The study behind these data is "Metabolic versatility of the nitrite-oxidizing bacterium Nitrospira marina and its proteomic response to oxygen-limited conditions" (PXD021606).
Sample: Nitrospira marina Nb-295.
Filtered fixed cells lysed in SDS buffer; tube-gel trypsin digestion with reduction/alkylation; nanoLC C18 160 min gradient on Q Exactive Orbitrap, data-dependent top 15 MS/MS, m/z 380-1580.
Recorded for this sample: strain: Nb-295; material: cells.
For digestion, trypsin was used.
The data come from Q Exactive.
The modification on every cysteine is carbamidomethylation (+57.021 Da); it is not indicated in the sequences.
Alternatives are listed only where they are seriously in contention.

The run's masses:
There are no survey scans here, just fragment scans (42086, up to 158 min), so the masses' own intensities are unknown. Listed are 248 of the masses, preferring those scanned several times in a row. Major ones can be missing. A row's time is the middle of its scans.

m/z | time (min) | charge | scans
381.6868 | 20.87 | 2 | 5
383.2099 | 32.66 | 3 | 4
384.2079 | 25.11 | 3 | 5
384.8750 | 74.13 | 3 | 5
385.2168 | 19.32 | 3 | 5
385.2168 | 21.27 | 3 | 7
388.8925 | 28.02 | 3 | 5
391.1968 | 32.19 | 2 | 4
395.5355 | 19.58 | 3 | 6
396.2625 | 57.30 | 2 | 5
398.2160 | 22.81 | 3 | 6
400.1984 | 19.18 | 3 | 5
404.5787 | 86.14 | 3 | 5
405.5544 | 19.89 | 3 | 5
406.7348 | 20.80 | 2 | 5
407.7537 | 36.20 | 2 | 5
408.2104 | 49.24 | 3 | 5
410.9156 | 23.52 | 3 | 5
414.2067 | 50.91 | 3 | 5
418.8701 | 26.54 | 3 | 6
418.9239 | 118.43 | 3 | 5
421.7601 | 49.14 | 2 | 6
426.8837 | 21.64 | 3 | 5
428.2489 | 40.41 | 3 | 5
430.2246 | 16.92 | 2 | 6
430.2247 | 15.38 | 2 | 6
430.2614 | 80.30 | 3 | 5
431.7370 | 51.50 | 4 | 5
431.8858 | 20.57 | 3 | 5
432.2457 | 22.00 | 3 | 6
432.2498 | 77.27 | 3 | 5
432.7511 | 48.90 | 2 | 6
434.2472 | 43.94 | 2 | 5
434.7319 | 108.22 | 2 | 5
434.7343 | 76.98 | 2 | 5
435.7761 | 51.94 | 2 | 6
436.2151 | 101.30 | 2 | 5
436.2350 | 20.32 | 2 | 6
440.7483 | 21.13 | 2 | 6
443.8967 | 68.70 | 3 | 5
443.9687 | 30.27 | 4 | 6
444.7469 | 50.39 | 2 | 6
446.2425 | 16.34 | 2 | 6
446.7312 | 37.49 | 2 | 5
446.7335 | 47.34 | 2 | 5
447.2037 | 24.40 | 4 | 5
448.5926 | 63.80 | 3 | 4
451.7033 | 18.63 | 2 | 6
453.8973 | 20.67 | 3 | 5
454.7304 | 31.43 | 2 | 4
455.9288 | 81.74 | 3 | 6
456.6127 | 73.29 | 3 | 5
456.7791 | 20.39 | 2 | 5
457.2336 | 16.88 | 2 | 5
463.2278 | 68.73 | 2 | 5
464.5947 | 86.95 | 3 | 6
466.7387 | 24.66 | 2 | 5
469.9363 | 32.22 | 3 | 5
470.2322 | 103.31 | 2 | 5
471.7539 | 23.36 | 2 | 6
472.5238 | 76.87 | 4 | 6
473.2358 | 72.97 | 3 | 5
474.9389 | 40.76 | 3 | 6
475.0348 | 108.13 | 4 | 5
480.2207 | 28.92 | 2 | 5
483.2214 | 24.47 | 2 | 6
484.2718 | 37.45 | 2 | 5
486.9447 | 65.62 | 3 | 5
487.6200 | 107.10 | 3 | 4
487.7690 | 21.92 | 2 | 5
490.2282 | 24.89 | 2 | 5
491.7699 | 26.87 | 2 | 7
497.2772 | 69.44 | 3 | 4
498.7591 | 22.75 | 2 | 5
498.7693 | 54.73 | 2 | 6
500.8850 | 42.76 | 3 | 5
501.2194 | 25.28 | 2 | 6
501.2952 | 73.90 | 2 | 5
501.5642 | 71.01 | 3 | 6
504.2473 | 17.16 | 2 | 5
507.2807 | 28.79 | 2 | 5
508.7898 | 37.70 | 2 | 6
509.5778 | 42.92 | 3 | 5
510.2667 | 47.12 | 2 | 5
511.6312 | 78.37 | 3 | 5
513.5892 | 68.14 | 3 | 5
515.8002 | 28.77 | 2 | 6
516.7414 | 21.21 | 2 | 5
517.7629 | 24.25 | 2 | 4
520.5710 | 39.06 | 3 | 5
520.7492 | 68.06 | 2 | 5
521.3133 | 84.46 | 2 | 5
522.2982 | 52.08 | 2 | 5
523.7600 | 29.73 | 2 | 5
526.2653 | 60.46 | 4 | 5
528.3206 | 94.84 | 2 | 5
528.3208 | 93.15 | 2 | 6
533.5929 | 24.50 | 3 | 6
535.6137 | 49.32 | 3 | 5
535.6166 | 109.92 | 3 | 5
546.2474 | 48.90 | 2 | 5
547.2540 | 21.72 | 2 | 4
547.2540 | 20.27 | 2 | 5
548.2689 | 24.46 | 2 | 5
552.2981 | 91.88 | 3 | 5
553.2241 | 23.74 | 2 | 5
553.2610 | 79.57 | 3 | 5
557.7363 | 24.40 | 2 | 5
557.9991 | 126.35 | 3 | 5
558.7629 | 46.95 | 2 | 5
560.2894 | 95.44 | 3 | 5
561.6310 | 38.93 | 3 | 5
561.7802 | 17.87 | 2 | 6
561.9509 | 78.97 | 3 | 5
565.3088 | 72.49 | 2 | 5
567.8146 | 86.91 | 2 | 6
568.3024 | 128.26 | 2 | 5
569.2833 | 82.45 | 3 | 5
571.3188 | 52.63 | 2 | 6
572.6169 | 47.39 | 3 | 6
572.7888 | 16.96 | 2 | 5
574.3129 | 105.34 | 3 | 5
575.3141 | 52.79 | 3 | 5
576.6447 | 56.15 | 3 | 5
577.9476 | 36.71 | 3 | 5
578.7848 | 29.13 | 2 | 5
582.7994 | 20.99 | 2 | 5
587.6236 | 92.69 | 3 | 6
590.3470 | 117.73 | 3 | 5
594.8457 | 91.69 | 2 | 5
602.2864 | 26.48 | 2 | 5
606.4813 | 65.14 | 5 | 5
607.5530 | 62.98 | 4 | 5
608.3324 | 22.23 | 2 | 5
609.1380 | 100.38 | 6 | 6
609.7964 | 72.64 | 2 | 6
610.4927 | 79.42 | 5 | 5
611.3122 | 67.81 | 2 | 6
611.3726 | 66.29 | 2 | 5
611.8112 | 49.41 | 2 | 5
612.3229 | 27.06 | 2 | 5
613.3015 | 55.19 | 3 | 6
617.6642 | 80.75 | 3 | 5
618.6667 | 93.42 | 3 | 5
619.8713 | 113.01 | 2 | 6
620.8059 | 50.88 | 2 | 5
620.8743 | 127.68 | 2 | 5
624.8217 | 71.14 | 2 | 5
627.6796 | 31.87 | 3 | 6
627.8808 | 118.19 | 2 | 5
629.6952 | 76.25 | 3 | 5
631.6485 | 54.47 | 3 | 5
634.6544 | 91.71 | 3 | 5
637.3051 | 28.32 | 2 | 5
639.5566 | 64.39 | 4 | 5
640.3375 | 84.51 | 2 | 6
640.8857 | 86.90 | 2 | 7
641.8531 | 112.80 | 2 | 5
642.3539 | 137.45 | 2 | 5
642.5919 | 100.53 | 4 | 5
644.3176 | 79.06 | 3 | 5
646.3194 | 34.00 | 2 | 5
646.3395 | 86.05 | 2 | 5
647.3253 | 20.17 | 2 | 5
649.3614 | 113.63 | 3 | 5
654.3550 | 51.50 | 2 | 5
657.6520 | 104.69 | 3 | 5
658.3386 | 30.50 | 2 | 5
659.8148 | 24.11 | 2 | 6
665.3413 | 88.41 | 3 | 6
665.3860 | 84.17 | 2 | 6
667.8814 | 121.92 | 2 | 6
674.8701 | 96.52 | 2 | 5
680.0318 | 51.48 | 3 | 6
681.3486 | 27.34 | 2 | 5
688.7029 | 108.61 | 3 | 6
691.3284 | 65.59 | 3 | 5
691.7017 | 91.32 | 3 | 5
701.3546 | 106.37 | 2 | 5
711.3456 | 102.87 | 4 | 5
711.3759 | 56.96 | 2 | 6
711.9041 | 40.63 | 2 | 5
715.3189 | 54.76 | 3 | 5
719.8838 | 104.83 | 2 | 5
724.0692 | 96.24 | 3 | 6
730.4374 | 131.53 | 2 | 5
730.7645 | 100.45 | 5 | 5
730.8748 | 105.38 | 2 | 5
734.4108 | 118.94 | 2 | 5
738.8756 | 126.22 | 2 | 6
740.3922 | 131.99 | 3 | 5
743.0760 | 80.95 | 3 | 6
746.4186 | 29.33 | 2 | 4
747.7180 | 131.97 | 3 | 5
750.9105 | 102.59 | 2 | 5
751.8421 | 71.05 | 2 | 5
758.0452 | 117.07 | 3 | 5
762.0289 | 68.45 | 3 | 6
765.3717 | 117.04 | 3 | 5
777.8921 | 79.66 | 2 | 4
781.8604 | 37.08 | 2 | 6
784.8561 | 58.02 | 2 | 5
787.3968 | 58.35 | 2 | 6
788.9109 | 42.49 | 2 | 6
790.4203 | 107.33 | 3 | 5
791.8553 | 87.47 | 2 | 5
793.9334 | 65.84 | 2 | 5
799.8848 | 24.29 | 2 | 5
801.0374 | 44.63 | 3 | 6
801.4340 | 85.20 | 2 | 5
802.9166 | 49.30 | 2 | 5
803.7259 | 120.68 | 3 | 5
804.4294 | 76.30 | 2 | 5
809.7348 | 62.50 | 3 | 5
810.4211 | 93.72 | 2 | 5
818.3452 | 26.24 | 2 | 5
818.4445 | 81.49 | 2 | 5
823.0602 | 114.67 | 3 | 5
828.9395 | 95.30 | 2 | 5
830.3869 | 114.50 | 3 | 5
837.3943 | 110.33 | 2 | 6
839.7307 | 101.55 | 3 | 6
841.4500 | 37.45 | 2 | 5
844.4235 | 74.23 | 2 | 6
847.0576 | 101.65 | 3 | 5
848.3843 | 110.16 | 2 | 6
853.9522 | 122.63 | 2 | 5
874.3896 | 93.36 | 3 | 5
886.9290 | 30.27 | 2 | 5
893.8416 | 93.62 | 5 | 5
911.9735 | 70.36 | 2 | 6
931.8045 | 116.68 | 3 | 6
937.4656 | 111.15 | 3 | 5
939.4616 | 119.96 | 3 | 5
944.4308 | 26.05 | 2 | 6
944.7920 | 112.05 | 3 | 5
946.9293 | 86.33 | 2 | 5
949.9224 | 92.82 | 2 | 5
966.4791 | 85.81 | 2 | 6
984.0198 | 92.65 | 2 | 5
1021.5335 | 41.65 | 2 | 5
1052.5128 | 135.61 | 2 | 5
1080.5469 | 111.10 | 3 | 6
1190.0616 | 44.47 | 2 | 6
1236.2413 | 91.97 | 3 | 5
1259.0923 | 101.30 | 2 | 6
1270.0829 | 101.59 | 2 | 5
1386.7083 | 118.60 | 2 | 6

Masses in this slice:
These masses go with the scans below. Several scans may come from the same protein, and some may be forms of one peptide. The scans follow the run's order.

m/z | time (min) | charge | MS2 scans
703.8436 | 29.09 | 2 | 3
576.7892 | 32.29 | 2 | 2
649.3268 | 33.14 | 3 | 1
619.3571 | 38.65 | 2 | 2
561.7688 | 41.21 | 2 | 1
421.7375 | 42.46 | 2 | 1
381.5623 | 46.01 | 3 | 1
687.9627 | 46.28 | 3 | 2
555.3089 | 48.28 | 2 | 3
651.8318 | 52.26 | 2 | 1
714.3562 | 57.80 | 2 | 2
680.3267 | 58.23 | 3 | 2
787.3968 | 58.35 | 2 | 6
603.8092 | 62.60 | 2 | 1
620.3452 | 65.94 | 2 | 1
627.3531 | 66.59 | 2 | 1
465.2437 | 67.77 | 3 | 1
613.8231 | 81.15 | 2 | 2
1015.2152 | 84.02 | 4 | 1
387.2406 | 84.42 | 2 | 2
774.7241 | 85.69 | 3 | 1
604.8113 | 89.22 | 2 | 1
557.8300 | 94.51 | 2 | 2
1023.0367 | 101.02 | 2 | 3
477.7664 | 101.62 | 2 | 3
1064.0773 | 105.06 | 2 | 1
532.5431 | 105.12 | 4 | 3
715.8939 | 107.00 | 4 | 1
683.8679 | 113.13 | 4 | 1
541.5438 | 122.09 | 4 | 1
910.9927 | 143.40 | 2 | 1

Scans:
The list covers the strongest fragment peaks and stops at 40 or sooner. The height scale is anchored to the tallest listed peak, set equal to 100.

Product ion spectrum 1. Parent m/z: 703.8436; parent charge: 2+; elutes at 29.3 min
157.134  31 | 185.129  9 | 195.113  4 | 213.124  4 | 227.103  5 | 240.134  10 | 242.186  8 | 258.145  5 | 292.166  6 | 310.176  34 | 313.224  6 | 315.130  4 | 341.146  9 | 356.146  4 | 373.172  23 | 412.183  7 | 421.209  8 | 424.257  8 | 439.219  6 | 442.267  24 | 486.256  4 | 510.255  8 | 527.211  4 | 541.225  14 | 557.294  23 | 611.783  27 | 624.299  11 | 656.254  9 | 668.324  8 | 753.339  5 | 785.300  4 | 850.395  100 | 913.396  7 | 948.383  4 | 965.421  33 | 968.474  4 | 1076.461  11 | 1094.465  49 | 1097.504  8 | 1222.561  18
Top hit: unassigned

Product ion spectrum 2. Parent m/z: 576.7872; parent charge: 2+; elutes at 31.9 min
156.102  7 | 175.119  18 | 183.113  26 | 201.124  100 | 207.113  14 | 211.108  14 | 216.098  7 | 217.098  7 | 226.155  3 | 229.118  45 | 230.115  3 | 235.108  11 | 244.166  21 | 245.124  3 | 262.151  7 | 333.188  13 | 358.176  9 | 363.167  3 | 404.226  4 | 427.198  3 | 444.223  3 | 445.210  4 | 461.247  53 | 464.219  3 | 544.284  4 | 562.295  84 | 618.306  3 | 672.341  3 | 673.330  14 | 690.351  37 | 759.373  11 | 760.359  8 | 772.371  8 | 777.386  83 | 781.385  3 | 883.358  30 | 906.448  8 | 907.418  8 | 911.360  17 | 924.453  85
Top hit: EVFSQTGAASR
Estimated probability: 0.99
Matched peaks: 175.119 [y1+], 262.151 [y2+], 333.188 [y3+], 404.226 [y4+], 461.247 [y5+], 562.295 [y6+], 690.351 [y7+], 777.386 [y8+], 924.453 [y9+], 229.118 [b2+], 245.124 [y2-NH3+], 444.223 [y5-NH3+], 544.284 [y6-H2O+], 672.341 [y7-H2O+], 673.330 [y7-NH3+], 759.373 [y8-H2O+], 760.359 [y8-NH3+], 906.448 [y9-H2O+], 211.108 [b2-H2O+], 358.176 [b3-H2O+], 445.210 [b4-H2O+], 201.124 [a2+], 207.113 [internal FS-CO], 216.098 [internal SQ], 217.098 [internal FS-H2O], 230.115 [internal QT], 235.108 [internal FS], 363.167 [internal FSQ]

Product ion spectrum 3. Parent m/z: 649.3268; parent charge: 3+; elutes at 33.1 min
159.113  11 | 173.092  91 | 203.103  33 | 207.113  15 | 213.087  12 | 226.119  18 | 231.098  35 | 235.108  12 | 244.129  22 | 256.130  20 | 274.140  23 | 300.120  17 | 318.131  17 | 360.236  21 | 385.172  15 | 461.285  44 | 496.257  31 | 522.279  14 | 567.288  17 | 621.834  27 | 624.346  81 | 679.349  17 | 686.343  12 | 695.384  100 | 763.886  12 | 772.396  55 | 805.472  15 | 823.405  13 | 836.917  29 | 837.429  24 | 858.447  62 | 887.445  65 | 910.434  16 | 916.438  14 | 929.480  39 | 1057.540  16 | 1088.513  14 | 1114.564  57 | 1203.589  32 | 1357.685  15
Top hit: unknown

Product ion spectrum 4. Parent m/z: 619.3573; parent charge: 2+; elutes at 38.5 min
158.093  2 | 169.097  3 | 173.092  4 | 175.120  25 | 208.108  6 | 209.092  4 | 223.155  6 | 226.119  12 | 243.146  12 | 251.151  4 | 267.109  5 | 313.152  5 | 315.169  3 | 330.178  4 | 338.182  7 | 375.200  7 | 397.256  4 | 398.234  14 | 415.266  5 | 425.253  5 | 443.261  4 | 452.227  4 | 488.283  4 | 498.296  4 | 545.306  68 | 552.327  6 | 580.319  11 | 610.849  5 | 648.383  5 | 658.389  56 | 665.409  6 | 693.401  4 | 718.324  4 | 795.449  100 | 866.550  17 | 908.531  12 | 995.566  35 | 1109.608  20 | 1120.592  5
Top hit: KNSIHIGIAER
Estimated probability: 0.99
Matched peaks: 175.120 [y1+], 375.200 [y3+], 488.283 [y4+], 545.306 [y5+], 658.389 [y6+], 795.449 [y7+], 908.531 [y8+], 995.566 [y9+], 1109.608 [y10+], 243.146 [b2+], 330.178 [b3+], 443.261 [b4+], 580.319 [b5+], 693.401 [b6+], 158.093 [y1-NH3+], 226.119 [b2-NH3+], 313.152 [b3-NH3+], 425.253 [b4-H2O+], 415.266 [a4+], 552.327 [a5+], 665.409 [a6+], 610.849 [parent-NH3++], 223.155 [internal IH-CO], 251.151 [internal IH], 315.169 [internal NSI], 338.182 [internal SIH], 452.227 [internal NSIH]

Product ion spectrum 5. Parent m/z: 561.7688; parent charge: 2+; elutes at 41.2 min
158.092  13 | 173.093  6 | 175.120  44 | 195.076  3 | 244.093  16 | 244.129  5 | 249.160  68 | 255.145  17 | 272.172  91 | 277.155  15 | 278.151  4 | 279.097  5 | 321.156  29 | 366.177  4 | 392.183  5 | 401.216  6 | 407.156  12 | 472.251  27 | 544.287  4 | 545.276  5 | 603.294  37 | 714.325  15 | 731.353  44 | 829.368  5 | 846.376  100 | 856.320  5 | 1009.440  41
Top hit: IYDQMAEPR
Estimated probability: 0.99
Matched peaks: 175.120 [y1+], 272.172 [y2+], 401.216 [y3+], 472.251 [y4+], 603.294 [y5+], 731.353 [y6+], 366.177 [y6++], 846.376 [y7+], 1009.440 [y8+], 277.155 [b2+], 392.183 [b3+], 158.092 [y1-NH3+], 255.145 [y2-NH3+], 714.325 [y6-NH3+], 249.160 [a2+], 244.093 [internal DQ], 279.097 [internal YD], 407.156 [internal YDQ]

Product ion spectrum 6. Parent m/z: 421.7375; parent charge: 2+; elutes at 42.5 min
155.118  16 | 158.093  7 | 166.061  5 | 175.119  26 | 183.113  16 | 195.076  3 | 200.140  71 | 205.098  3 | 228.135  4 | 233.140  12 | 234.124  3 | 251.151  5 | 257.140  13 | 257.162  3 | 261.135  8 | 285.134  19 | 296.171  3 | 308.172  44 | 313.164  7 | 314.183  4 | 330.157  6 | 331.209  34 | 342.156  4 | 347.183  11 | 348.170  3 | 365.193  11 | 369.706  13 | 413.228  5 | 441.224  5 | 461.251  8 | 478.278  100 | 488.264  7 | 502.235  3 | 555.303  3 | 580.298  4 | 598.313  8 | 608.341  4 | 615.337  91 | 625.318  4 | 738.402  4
Top hit: NLHFGVR
Estimated probability: 0.90
Matched peaks: 175.119 [y1+], 331.209 [y3+], 478.278 [y4+], 615.337 [y5+], 308.172 [y5++], 228.135 [b2+], 365.193 [b3+], 158.093 [y1-NH3+], 257.162 [y2-NH3+], 314.183 [y3-NH3+], 461.251 [y4-NH3+], 598.313 [y5-NH3+], 347.183 [b3-H2O+], 348.170 [b3-NH3+], 200.140 [a2+], 205.098 [internal FG], 251.151 [internal LH], 257.140 [internal HF-CO], 285.134 [internal HF], 342.156 [internal HFG], 441.224 [internal HFGV]

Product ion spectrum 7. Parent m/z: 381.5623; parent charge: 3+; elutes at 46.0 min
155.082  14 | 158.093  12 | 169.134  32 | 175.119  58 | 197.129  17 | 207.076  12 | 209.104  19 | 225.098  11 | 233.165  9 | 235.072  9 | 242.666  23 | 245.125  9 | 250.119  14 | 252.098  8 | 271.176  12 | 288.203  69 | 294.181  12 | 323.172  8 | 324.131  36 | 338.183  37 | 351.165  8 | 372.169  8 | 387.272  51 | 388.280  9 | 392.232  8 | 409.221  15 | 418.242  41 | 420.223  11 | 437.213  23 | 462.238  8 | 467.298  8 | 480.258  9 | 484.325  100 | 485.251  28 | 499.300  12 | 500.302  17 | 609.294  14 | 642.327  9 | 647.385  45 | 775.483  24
Top hit: NGPVKYPVIR
Estimated probability: 0.99
Matched peaks: 175.119 [y1+], 288.203 [y2+], 387.272 [y3+], 484.325 [y4+], 242.666 [y4++], 647.385 [y5+], 775.483 [y6+], 158.093 [y1-NH3+], 271.176 [y2-NH3+], 467.298 [y4-NH3+], 252.098 [b3-NH3+], 351.165 [b4-NH3+], 642.327 [b6-NH3+], 155.082 [internal GP], 169.134 [internal PV-CO], 197.129 [internal PV]

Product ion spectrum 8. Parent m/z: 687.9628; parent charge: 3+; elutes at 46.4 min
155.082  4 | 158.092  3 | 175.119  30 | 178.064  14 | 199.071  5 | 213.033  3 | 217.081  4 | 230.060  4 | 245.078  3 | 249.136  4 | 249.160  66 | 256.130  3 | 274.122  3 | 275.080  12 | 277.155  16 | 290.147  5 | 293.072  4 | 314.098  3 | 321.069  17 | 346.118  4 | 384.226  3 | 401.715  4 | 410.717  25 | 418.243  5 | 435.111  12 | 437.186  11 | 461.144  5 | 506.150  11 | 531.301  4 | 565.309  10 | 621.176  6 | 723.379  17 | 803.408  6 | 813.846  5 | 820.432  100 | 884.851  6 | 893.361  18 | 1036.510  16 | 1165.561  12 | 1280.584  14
Top hit: YLCCNADESEPGTFKDR
Estimated probability: 0.99
Matched peaks: 175.119 [y1+], 290.147 [y2+], 418.243 [y3+], 565.309 [y4+], 723.379 [y6+], 820.432 [y7+], 410.717 [y7++], 1036.510 [y9+], 1165.561 [y10+], 1280.584 [y11+], 893.361 [y15++], 277.155 [b2+], 437.186 [b3+], 158.092 [y1-NH3+], 803.408 [y7-NH3+], 401.715 [y7-H2O++], 884.851 [y15-NH3++], 249.160 [a2+], 155.082 [internal PG], 199.071 [internal ES-H2O], 217.081 [internal ES], 245.078 [internal DE], 256.130 [internal PGT], 274.122 [internal LC], 275.080 [internal CN], 293.072 [internal CC-CO], 321.069 [internal CC], 346.118 [internal CNA], 435.111 [internal CCN], 461.144 [internal CNAD], 506.150 [internal CCNA]

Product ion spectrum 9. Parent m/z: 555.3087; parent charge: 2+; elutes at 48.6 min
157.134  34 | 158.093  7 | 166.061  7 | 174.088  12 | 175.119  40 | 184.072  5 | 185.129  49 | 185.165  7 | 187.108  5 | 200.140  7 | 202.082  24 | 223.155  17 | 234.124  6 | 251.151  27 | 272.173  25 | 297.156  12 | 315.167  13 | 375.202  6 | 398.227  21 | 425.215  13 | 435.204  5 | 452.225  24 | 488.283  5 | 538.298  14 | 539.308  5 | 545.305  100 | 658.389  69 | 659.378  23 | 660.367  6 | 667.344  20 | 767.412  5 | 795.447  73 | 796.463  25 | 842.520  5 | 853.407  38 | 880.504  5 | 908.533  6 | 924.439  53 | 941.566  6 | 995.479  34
Relative to scan 4, this peptide measures about 128.10 Da lighter. Shared peaks include that scan's y1+, y3+, y4+, y5+, y6+, y7+ and y8+. Shifted by that mass: scan 4's b3+ to 202.082 (b2+ here), b4+ to 315.167 (b3+ here), b5+ to 452.225 (b4+ here).
Top hit: NSIHIGIAER
Estimated probability: 0.99
Matched peaks: 175.119 [y1+], 375.202 [y3+], 488.283 [y4+], 545.305 [y5+], 658.389 [y6+], 795.447 [y7+], 398.227 [y7++], 908.533 [y8+], 202.082 [b2+], 315.167 [b3+], 452.225 [b4+], 158.093 [y1-NH3+], 184.072 [b2-H2O+], 297.156 [b3-H2O+], 174.088 [a2+], 157.134 [internal IA-CO], 185.129 [internal IA], 223.155 [internal IH-CO], 251.151 [internal IH]

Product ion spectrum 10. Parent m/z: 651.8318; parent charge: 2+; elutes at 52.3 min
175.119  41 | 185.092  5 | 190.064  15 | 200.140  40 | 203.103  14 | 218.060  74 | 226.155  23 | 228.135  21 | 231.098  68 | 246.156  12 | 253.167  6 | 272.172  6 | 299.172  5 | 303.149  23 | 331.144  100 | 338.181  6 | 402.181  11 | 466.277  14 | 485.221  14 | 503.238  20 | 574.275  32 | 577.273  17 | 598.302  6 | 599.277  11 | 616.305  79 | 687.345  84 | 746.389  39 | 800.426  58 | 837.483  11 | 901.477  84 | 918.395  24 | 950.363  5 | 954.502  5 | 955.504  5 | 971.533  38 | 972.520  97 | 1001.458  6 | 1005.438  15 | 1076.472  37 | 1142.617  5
Top hit: GCLATALPGETGR
Estimated probability: 0.98
Matched peaks: 175.119 [y1+], 616.305 [y6+], 800.426 [y8+], 901.477 [y9+], 972.520 [y10+], 218.060 [b2+], 331.144 [b3+], 402.181 [b4+], 687.345 [b7+], 598.302 [y6-H2O+], 599.277 [y6-NH3+], 954.502 [y10-H2O+], 485.221 [b5-H2O+], 190.064 [a2+], 303.149 [a3+], 203.103 [internal ET-CO], 231.098 [internal ET], 955.504 [y10-H2O+ iso1]

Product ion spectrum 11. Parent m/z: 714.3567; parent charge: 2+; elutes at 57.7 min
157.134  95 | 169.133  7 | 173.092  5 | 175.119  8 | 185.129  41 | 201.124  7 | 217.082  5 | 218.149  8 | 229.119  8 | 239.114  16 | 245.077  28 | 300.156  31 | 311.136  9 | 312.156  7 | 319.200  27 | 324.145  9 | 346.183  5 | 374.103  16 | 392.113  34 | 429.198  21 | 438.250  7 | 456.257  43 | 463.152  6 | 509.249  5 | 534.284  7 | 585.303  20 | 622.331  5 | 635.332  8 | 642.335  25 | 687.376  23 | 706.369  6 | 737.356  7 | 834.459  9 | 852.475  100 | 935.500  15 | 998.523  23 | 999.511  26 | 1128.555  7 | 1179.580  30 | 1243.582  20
Top hit: AIDEM[Oxidation]PLWHTAK
Estimated probability: 0.99
Matched peaks: 218.149 [y2+], 319.200 [y3+], 456.257 [y4+], 642.335 [y5+], 852.475 [y7+], 999.511 [y8+], 1128.555 [y9+], 1243.582 [y10+], 185.129 [b2+], 300.156 [b3+], 429.198 [b4+], 201.124 [y2-NH3+], 438.250 [y4-H2O+], 834.459 [y7-H2O+], 1179.580 [y10-CH4SO+], 157.134 [a2+], 173.092 [internal TA], 217.082 [internal DE-CO], 229.119 [internal ID], 239.114 [internal HT], 245.077 [internal DE], 324.145 [internal WH], 374.103 [internal DEM[Oxidation]-H2O], 392.113 [internal DEM[Oxidation]], 534.284 [internal PLWH], 635.332 [internal PLWHT], 706.369 [internal PLWHTA]

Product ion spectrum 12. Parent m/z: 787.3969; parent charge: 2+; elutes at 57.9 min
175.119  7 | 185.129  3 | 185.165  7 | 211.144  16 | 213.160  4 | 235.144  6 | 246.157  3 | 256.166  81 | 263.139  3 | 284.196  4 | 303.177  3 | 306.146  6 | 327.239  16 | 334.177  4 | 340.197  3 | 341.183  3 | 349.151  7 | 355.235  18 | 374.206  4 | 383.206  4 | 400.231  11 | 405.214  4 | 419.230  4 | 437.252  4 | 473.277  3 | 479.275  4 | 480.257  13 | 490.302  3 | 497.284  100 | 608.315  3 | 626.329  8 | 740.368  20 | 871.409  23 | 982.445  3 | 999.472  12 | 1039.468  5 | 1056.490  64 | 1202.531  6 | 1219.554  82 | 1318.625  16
Top hit: AALVYGQMNEPPGAR
Estimated probability: 0.99
Matched peaks: 175.119 [y1+], 246.157 [y2+], 303.177 [y3+], 400.231 [y4+], 497.284 [y5+], 626.329 [y6+], 740.368 [y7+], 871.409 [y8+], 999.472 [y9+], 1056.490 [y10+], 1219.554 [y11+], 1318.625 [y12+], 256.166 [b3+], 355.235 [b4+], 383.206 [y4-NH3+], 480.257 [y5-NH3+], 608.315 [y6-H2O+], 982.445 [y9-NH3+], 1039.468 [y10-NH3+], 1202.531 [y11-NH3+], 327.239 [a4+], 185.129 [internal AL], 185.165 [internal LV-CO], 213.160 [internal LV], 235.144 [internal VY-CO], 263.139 [internal VY], 284.196 [internal ALV], 349.151 [internal YGQ]

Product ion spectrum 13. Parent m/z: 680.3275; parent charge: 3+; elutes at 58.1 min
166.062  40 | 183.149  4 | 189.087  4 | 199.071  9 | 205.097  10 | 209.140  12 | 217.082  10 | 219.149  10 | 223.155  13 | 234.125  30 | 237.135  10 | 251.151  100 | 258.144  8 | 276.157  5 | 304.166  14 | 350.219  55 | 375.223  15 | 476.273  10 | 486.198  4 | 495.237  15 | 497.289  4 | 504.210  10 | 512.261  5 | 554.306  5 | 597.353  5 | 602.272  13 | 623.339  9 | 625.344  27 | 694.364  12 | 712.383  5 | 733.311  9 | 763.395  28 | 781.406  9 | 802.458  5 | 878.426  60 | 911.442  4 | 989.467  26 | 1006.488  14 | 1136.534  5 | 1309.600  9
Top hit: IHVFGASNEQNGM[Oxidation]FSVER selected as M+1
Estimated probability: 0.80
Lower-ranked matches: IHVFGASNEQN[Deamidated]GM[Oxidation]FSVER, probability 0.05
Deamidation and a 13C precursor both add about 1 Da.
Matched peaks (best match): 304.166 [y2+], 251.151 [b2+], 350.219 [b3+], 497.289 [b4+], 554.306 [b5+], 625.344 [b6+], 712.383 [b7+], 694.364 [b7-H2O+], 223.155 [a2+], 597.353 [a6+], 486.198 [internal NEQN]

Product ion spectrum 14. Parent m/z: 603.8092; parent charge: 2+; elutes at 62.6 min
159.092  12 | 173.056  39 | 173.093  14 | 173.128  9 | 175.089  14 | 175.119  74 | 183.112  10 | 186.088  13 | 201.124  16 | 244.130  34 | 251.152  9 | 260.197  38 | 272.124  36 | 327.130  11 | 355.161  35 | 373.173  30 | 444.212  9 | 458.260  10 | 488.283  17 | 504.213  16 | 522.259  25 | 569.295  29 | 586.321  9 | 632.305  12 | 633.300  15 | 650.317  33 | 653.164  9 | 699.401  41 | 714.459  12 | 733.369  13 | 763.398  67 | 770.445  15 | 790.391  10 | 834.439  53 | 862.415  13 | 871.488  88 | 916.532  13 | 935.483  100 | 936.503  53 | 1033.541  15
Top hit: N[Deamidated]GVTALQM[Oxidation]DIK
Estimated probability: 0.98
Matched peaks: 260.197 [y2+], 522.259 [y4+], 650.317 [y5+], 763.398 [y6+], 834.439 [y7+], 935.483 [y8+], 173.056 [b2+], 272.124 [b3+], 373.173 [b4+], 444.212 [b5+], 458.260 [y4-CH4SO+], 586.321 [y5-CH4SO+], 632.305 [y5-H2O+], 699.401 [y6-CH4SO+], 770.445 [y7-CH4SO+], 871.488 [y8-CH4SO+], 355.161 [b4-H2O+], 244.130 [a3+], 173.093 [internal TA], 173.128 [internal VT-CO], 183.112 [internal VT-H2O], 201.124 [internal VT], 504.213 [internal LQM[Oxidation]D]

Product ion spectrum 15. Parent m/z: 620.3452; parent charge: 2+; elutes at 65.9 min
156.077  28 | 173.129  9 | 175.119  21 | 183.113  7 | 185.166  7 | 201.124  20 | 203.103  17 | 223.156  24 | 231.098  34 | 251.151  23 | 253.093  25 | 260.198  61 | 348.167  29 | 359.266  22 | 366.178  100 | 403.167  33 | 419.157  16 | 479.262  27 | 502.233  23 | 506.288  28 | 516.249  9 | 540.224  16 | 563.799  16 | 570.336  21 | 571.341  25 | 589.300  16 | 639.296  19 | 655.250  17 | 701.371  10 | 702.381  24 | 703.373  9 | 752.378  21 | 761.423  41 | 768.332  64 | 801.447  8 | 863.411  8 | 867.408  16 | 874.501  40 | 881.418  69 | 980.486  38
Top hit: LDHICEIVLK
Estimated probability: 0.99
Matched peaks: 260.198 [y2+], 359.266 [y3+], 761.423 [y6+], 874.501 [y7+], 506.288 [y8++], 563.799 [y9++], 366.178 [b3+], 479.262 [b4+], 639.296 [b5+], 768.332 [b6+], 881.418 [b7+], 980.486 [b8+], 348.167 [b3-H2O+], 863.411 [b7-H2O+], 201.124 [a2+], 223.156 [internal HI-CO], 251.151 [internal HI], 253.093 [internal DH], 403.167 [internal ICE], 502.233 [internal CEIV], 516.249 [internal ICEI], 540.224 [internal HICE]

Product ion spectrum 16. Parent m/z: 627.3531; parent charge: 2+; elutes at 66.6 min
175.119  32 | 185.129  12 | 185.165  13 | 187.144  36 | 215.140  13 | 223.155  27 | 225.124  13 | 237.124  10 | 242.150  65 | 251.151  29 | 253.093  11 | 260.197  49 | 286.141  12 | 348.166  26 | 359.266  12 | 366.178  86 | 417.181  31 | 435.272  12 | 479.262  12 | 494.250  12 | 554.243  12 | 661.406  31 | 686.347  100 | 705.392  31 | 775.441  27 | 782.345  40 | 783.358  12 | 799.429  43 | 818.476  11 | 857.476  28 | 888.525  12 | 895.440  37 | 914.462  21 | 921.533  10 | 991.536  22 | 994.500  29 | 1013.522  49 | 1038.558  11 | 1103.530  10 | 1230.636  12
Relative to scan 15, this peptide measures about 14.02 Da heavier. The peaks in common include scan 15's b3+, b4+, y2+ and y3+. Moved by the same mass: that scan's b6+ to 782.345, b7+ to 895.440, b8+ to 994.500, y6+ to 775.441, y7+ to 888.525.
Top hit: LDHICE[Methyl]IVLK
Estimated probability: 0.90
Matched peaks: 260.197 [y2+], 359.266 [y3+], 775.441 [y6+], 888.525 [y7+], 366.178 [b3+], 479.262 [b4+], 782.345 [b6+], 895.440 [b7+], 994.500 [b8+], 348.166 [b3-H2O+], 417.181 [internal ICE[Methyl]], 554.243 [internal HICE[Methyl]]

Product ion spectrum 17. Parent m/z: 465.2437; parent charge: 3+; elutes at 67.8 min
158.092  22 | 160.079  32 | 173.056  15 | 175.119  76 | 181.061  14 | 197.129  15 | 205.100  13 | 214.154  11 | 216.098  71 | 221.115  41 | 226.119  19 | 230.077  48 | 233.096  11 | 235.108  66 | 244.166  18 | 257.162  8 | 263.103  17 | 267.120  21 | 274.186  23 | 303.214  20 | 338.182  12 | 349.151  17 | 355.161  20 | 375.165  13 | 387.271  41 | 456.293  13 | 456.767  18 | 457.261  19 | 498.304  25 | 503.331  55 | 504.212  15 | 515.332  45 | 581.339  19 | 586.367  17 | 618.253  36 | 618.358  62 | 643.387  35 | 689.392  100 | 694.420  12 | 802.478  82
Top hit: no confident match

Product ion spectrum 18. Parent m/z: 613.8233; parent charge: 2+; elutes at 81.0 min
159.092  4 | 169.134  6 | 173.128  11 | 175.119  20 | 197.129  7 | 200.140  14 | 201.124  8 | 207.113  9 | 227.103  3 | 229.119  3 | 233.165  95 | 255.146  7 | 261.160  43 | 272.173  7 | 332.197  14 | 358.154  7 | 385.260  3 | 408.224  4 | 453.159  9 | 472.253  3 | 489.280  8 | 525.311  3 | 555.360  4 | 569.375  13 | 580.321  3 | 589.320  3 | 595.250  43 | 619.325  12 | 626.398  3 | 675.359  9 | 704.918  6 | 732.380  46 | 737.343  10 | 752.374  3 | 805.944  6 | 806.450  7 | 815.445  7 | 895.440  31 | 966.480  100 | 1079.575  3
Top hit: FIAYGWNVTR
Estimated probability: 0.99
Matched peaks: 175.119 [y1+], 489.280 [y4+], 675.359 [y5+], 732.380 [y6+], 895.440 [y7+], 966.480 [y8+], 1079.575 [y9+], 261.160 [b2+], 332.197 [b3+], 472.253 [y4-NH3+], 233.165 [a2+], 173.128 [internal VT-CO], 201.124 [internal VT], 358.154 [internal GWN], 159.092 [imm. W]

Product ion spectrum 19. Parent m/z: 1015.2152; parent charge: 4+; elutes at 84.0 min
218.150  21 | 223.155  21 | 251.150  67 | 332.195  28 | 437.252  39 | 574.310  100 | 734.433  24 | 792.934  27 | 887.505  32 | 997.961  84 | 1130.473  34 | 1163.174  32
Top hit: HLSVHPLDCPVCDADGHCELQDMAFQHGVTNLANAK selected as M+1
Estimated probability: 0.55
Matched peaks: 218.150 [y2+], 332.195 [y3+], 887.505 [y9+], 251.150 [b2+], 437.252 [b4+], 574.310 [b5+], 223.155 [a2+]

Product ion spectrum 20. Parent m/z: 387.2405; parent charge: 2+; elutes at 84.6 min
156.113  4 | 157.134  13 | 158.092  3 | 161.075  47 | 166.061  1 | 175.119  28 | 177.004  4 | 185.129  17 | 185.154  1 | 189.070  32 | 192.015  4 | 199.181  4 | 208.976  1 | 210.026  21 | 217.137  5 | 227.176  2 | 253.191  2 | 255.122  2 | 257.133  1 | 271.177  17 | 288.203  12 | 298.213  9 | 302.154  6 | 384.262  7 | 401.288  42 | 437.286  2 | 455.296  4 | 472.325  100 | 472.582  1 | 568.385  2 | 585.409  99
Top hit: GMLALLR
Estimated probability: 0.95
Matched peaks: 175.119 [y1+], 288.203 [y2+], 401.288 [y3+], 472.325 [y4+], 585.409 [y5+], 189.070 [b2+], 302.154 [b3+], 158.092 [y1-NH3+], 271.177 [y2-NH3+], 384.262 [y3-NH3+], 455.296 [y4-NH3+], 568.385 [y5-NH3+], 161.075 [a2+], 157.134 [internal LA-CO], 185.129 [internal LA], 199.181 [internal LL-CO], 227.176 [internal LL], 298.213 [internal LAL]

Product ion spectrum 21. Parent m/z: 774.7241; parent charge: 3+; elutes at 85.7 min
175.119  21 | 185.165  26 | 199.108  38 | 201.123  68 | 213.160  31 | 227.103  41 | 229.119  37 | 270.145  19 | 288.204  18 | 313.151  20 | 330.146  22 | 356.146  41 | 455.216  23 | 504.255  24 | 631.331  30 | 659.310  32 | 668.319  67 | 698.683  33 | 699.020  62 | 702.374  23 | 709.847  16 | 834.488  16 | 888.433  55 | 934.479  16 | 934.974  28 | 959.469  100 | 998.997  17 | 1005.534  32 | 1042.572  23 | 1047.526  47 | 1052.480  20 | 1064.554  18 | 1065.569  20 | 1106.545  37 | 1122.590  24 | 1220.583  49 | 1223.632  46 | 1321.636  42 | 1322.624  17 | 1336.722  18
Top hit: IDPEEVINPNHPNLTIWGNK and a sodium ion in place of a proton (+21.982 Da), position not fixed by the fragments
Estimated probability: 0.40
Matched peaks: 504.255 [y4+], 1042.572 [y9+], 934.479 [y16++], 998.997 [y17++], 1047.526 [y18++], 698.683 [y18+++], 229.119 [b2+], 455.216 [b4+], 201.123 [a2+], 699.020 [y18+++ iso1], 934.974 [y16++ iso1]

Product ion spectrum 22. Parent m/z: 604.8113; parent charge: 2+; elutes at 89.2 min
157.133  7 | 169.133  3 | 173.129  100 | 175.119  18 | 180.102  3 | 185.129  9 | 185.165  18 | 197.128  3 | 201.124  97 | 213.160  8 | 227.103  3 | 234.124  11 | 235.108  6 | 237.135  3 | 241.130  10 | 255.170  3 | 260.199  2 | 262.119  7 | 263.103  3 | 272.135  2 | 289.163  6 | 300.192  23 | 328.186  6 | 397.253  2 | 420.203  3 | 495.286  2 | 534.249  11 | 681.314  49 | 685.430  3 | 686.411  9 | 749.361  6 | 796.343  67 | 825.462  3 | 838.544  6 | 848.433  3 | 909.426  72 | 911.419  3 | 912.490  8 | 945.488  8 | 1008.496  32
Top hit: SLVLDFNMNR
Estimated probability: 0.99
Matched peaks: 175.119 [y1+], 289.163 [y2+], 420.203 [y3+], 534.249 [y4+], 681.314 [y5+], 796.343 [y6+], 909.426 [y7+], 1008.496 [y8+], 201.124 [b2+], 300.192 [b3+], 272.135 [y2-NH3+], 173.129 [a2+], 185.165 [internal LV-CO], 213.160 [internal LV], 234.124 [internal FN-CO], 235.108 [internal DF-CO], 262.119 [internal FN], 263.103 [internal DF], 328.186 [internal VLD]

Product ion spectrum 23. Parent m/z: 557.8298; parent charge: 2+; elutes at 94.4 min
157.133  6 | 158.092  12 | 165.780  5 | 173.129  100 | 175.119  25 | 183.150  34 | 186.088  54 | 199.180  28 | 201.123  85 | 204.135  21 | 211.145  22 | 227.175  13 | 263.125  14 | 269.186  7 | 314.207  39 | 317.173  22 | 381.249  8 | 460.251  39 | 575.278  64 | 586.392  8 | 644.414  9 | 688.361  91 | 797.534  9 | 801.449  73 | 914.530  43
Top hit: SLILLDEVGR
Estimated probability: 0.99
Matched peaks: 175.119 [y1+], 460.251 [y4+], 575.278 [y5+], 688.361 [y6+], 801.449 [y7+], 914.530 [y8+], 201.123 [b2+], 314.207 [b3+], 158.092 [y1-NH3+], 173.129 [a2+], 199.180 [internal LI-CO], 227.175 [internal LI]

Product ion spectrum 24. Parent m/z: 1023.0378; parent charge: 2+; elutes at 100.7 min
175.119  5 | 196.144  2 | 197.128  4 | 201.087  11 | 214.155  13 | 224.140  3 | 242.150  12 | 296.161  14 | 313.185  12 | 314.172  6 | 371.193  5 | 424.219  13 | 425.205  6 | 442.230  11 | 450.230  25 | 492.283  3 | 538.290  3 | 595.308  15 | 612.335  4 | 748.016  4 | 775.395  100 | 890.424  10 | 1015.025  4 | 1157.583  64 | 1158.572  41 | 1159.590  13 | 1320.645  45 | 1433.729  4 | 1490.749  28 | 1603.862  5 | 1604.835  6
Top hit: QLAELGIYPAVDPLDSTSR
Estimated probability: 0.99
Matched peaks: 175.119 [y1+], 450.230 [y4+], 775.395 [y7+], 890.424 [y8+], 1157.583 [y11+], 1320.645 [y12+], 1433.729 [y13+], 1490.749 [y14+], 242.150 [b2+], 313.185 [b3+], 442.230 [b4+], 612.335 [b6+], 224.140 [b2-H2O+], 296.161 [b3-NH3+], 424.219 [b4-H2O+], 425.205 [b4-NH3+], 538.290 [b5-NH3+], 595.308 [b6-NH3+], 214.155 [a2+], 201.087 [internal AE], 314.172 [internal LAE], 371.193 [internal AELG]

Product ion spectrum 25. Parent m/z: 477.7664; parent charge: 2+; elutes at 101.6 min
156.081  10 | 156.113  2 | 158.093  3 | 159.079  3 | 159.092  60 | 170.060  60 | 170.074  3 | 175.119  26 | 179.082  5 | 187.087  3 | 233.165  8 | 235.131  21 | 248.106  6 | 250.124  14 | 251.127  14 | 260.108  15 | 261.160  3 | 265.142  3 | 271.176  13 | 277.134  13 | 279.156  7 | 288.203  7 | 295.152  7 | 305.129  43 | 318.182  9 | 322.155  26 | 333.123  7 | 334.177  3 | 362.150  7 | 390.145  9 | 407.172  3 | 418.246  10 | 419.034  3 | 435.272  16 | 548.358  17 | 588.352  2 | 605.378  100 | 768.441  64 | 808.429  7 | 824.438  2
Top hit: WYGLFLR
Estimated probability: 0.99
Matched peaks: 175.119 [y1+], 288.203 [y2+], 435.272 [y3+], 548.358 [y4+], 605.378 [y5+], 768.441 [y6+], 407.172 [b3+], 158.093 [y1-NH3+], 271.176 [y2-NH3+], 418.246 [y3-NH3+], 588.352 [y5-NH3+], 322.155 [a2+], 233.165 [internal LF-CO], 261.160 [internal LF], 318.182 [internal GLF], 334.177 [internal YGL], 159.092 [imm. W]

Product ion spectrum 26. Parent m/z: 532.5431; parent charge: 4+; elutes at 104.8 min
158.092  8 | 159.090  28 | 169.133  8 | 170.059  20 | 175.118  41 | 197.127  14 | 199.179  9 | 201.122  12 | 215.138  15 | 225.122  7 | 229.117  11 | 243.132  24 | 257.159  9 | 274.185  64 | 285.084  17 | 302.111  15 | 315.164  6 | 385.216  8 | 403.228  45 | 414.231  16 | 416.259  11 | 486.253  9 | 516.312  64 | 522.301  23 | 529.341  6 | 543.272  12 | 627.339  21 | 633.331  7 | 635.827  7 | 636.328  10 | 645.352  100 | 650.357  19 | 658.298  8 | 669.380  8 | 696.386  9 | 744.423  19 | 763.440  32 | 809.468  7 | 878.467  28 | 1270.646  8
Top hit: unassigned

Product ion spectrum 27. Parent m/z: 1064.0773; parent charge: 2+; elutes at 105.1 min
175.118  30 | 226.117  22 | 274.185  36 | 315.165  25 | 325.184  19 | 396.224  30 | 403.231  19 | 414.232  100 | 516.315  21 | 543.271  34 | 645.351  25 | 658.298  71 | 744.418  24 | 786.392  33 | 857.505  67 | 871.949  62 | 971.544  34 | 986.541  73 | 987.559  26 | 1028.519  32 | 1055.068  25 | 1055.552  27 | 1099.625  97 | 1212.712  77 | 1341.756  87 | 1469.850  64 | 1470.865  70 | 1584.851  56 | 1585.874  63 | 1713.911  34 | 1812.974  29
Top hit: no confident match

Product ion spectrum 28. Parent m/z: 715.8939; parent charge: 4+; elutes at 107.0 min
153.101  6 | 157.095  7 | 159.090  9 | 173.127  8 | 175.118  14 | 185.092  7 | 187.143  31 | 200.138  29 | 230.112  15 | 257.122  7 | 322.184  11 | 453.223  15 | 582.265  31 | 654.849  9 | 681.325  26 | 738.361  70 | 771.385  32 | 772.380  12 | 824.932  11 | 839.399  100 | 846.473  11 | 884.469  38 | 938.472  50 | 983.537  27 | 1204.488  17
Top hit: KVGDEIEIVGLRPTQSTVVTGVEMFR
Estimated probability: 0.90
Matched peaks: 175.118 [y1+], 322.184 [y2+], 453.223 [y3+], 582.265 [y4+], 681.325 [y5+], 738.361 [y6+], 839.399 [y7+], 938.472 [y8+], 771.385 [b7+], 884.469 [b8+], 983.537 [b9+], 157.095 [internal VG], 230.112 [internal TQ]

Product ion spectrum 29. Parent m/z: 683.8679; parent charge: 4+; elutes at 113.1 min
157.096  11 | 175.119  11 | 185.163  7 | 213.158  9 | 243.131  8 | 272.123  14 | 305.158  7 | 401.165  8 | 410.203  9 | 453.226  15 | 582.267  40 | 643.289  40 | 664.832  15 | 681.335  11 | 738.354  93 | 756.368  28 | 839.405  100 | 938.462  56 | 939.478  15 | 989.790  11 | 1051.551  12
Compared with scan 28, this peptide measures about 128.10 Da lighter. The peaks in common include that scan's y1+, y3+, y4+, y5+, y6+ and y7+. Moved by the same mass: that scan's b7+ to 643.289 (b6+ here), b8+ to 756.368 (b7+ here).
Top hit: VGDEIEIVGLRPTQSTVVTGVEMFR
Estimated probability: 0.99
Matched peaks: 175.119 [y1+], 453.226 [y3+], 582.267 [y4+], 681.335 [y5+], 738.354 [y6+], 839.405 [y7+], 157.096 [b2+], 272.123 [b3+], 401.165 [b4+], 643.289 [b6+], 756.368 [b7+], 305.158 [y2-NH3+], 185.163 [internal IV-CO], 213.158 [internal IV], 243.131 [internal EI]

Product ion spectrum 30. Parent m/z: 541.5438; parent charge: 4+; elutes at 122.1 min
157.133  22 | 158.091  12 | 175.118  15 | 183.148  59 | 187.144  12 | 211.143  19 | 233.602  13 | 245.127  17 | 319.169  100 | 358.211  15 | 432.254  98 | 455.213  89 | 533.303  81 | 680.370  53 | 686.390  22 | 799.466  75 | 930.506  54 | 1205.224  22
Top hit: unidentified

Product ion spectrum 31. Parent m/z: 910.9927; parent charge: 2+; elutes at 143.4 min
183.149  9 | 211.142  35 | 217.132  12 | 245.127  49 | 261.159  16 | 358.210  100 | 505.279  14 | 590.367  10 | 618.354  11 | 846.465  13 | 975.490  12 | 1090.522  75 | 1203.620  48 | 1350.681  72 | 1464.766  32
Top hit: LPFIFIDEAESILGTR
Estimated probability: 0.90
Matched peaks: 975.490 [y9+], 1090.522 [y10+], 1203.620 [y11+], 1350.681 [y12+], 211.142 [b2+], 358.210 [b3+], 618.354 [b5+], 846.465 [b7+], 183.149 [a2+], 590.367 [a5+], 217.132 [internal PF-CO], 245.127 [internal PF], 261.159 [internal FI], 505.279 [internal PFIF]

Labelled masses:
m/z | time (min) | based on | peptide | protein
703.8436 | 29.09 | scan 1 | not assigned | -
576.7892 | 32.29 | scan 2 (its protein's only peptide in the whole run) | EVFSQTGAASR | Putative 3-hydroxyisobutyrate dehydrogenase (A0A0K2GCR0) (rests on one peptide)
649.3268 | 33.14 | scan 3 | not assigned | -
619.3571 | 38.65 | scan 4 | KNSIHIGIAER | Plastocyanin-like domain-containing protein (A0A0K2GIY6)
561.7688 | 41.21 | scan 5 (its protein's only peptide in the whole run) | IYDQMAEPR | nuoB (rests on one peptide)
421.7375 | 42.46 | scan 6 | NLHFGVR | tkt
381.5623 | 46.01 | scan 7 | NGPVKYPVIR | Plastocyanin-like domain-containing protein (A0A0K2GIY6)
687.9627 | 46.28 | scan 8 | YLCCNADESEPGTFKDR | nuoF
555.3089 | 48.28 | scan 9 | NSIHIGIAER | Plastocyanin-like domain-containing protein (A0A0K2GIY6)
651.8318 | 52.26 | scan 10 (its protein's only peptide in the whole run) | GCLATALPGETGR | Putative Transcriptional regulator, LuxR family protein (A0A0K2GHS7) (rests on one peptide)
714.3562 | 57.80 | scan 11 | AIDEM[Oxidation]PLWHTAK | a variant or close relative of Plastocyanin-like domain-containing protein (A0A0K2GIY6)
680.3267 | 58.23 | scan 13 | IHVFGASNEQNGM[Oxidation]FSVER selected as M+1 (uncertain) | Plastocyanin-like domain-containing protein (A0A0K2GIY6)
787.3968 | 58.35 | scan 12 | AALVYGQMNEPPGAR | atpD
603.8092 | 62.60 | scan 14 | N[Deamidated]GVTALQM[Oxidation]DIK | pnp
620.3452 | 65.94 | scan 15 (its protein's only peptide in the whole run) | LDHICEIVLK | Putative Aldolase, class II (D8PBW9) (rests on one peptide)
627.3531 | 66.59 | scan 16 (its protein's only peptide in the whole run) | LDHICE[Methyl]IVLK | Putative Aldolase, class II (D8PBW9) (rests on one peptide)
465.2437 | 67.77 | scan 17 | not assigned | -
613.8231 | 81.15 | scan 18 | FIAYGWNVTR | tkt
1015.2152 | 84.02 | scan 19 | HLSVHPLDCPVCDADGHCELQDMAFQHGVTNLANAK selected as M+1 (uncertain) | Putative NADH-quinone oxidoreductase, subunit G (A0A0K2G6N0), if the peptide is right
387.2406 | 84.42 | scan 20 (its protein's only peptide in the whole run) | GMLALLR | nuoI (rests on one peptide)
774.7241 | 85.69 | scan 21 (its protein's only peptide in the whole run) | IDPEEVINPNHPNLTIWGNK plus a sodium ion in place of a proton (+21.982 Da), site not determined (only a guess) | forD, if the peptide is right (rests on one peptide)
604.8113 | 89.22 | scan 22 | SLVLDFNMNR | Putative NADH-quinone oxidoreductase, subunit G (A0A0K2G6N0)
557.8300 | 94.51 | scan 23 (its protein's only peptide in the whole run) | SLILLDEVGR | mutS (rests on one peptide)
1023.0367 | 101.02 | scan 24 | QLAELGIYPAVDPLDSTSR | atpD
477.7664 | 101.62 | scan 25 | WYGLFLR | nirA
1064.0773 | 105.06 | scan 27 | not assigned | -
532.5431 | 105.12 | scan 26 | not assigned | -
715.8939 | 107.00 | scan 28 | KVGDEIEIVGLRPTQSTVVTGVEMFR | tufB
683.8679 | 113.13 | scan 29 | VGDEIEIVGLRPTQSTVVTGVEMFR | tufB
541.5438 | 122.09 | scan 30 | not assigned | -
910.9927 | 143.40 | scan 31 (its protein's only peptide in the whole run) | LPFIFIDEAESILGTR | Putative ATPase, AAA family (A0A0K2G8G9) (rests on one peptide)

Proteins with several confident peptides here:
- Scans 4, 7, 9, 11 and 13: 5 peptides of Plastocyanin-like domain-containing protein (NITMOv2_4529, A0A0K2GIY6, Nitrospira moscoviensis) or of its close relatives.
- Scans 6 and 18: 2 peptides of Transketolase (tkt, A0ABN7MG16, Nitrospira defluvii). These scans cover residues 222-231 and 423-429 of its 694 residues.
- Scans 12 and 24: 2 peptides of ATP synthase subunit beta (atpD, A0ABN7KQ02, Nitrospira defluvii). These scans cover residues 218-232 and 341-359 of its 480 residues.
- Scans 28 and 29: 2 peptides of Elongation factor Tu (tufB, A0A0K2G9S8, Nitrospira moscoviensis). These scans cover residues 245-270 of its 401 residues.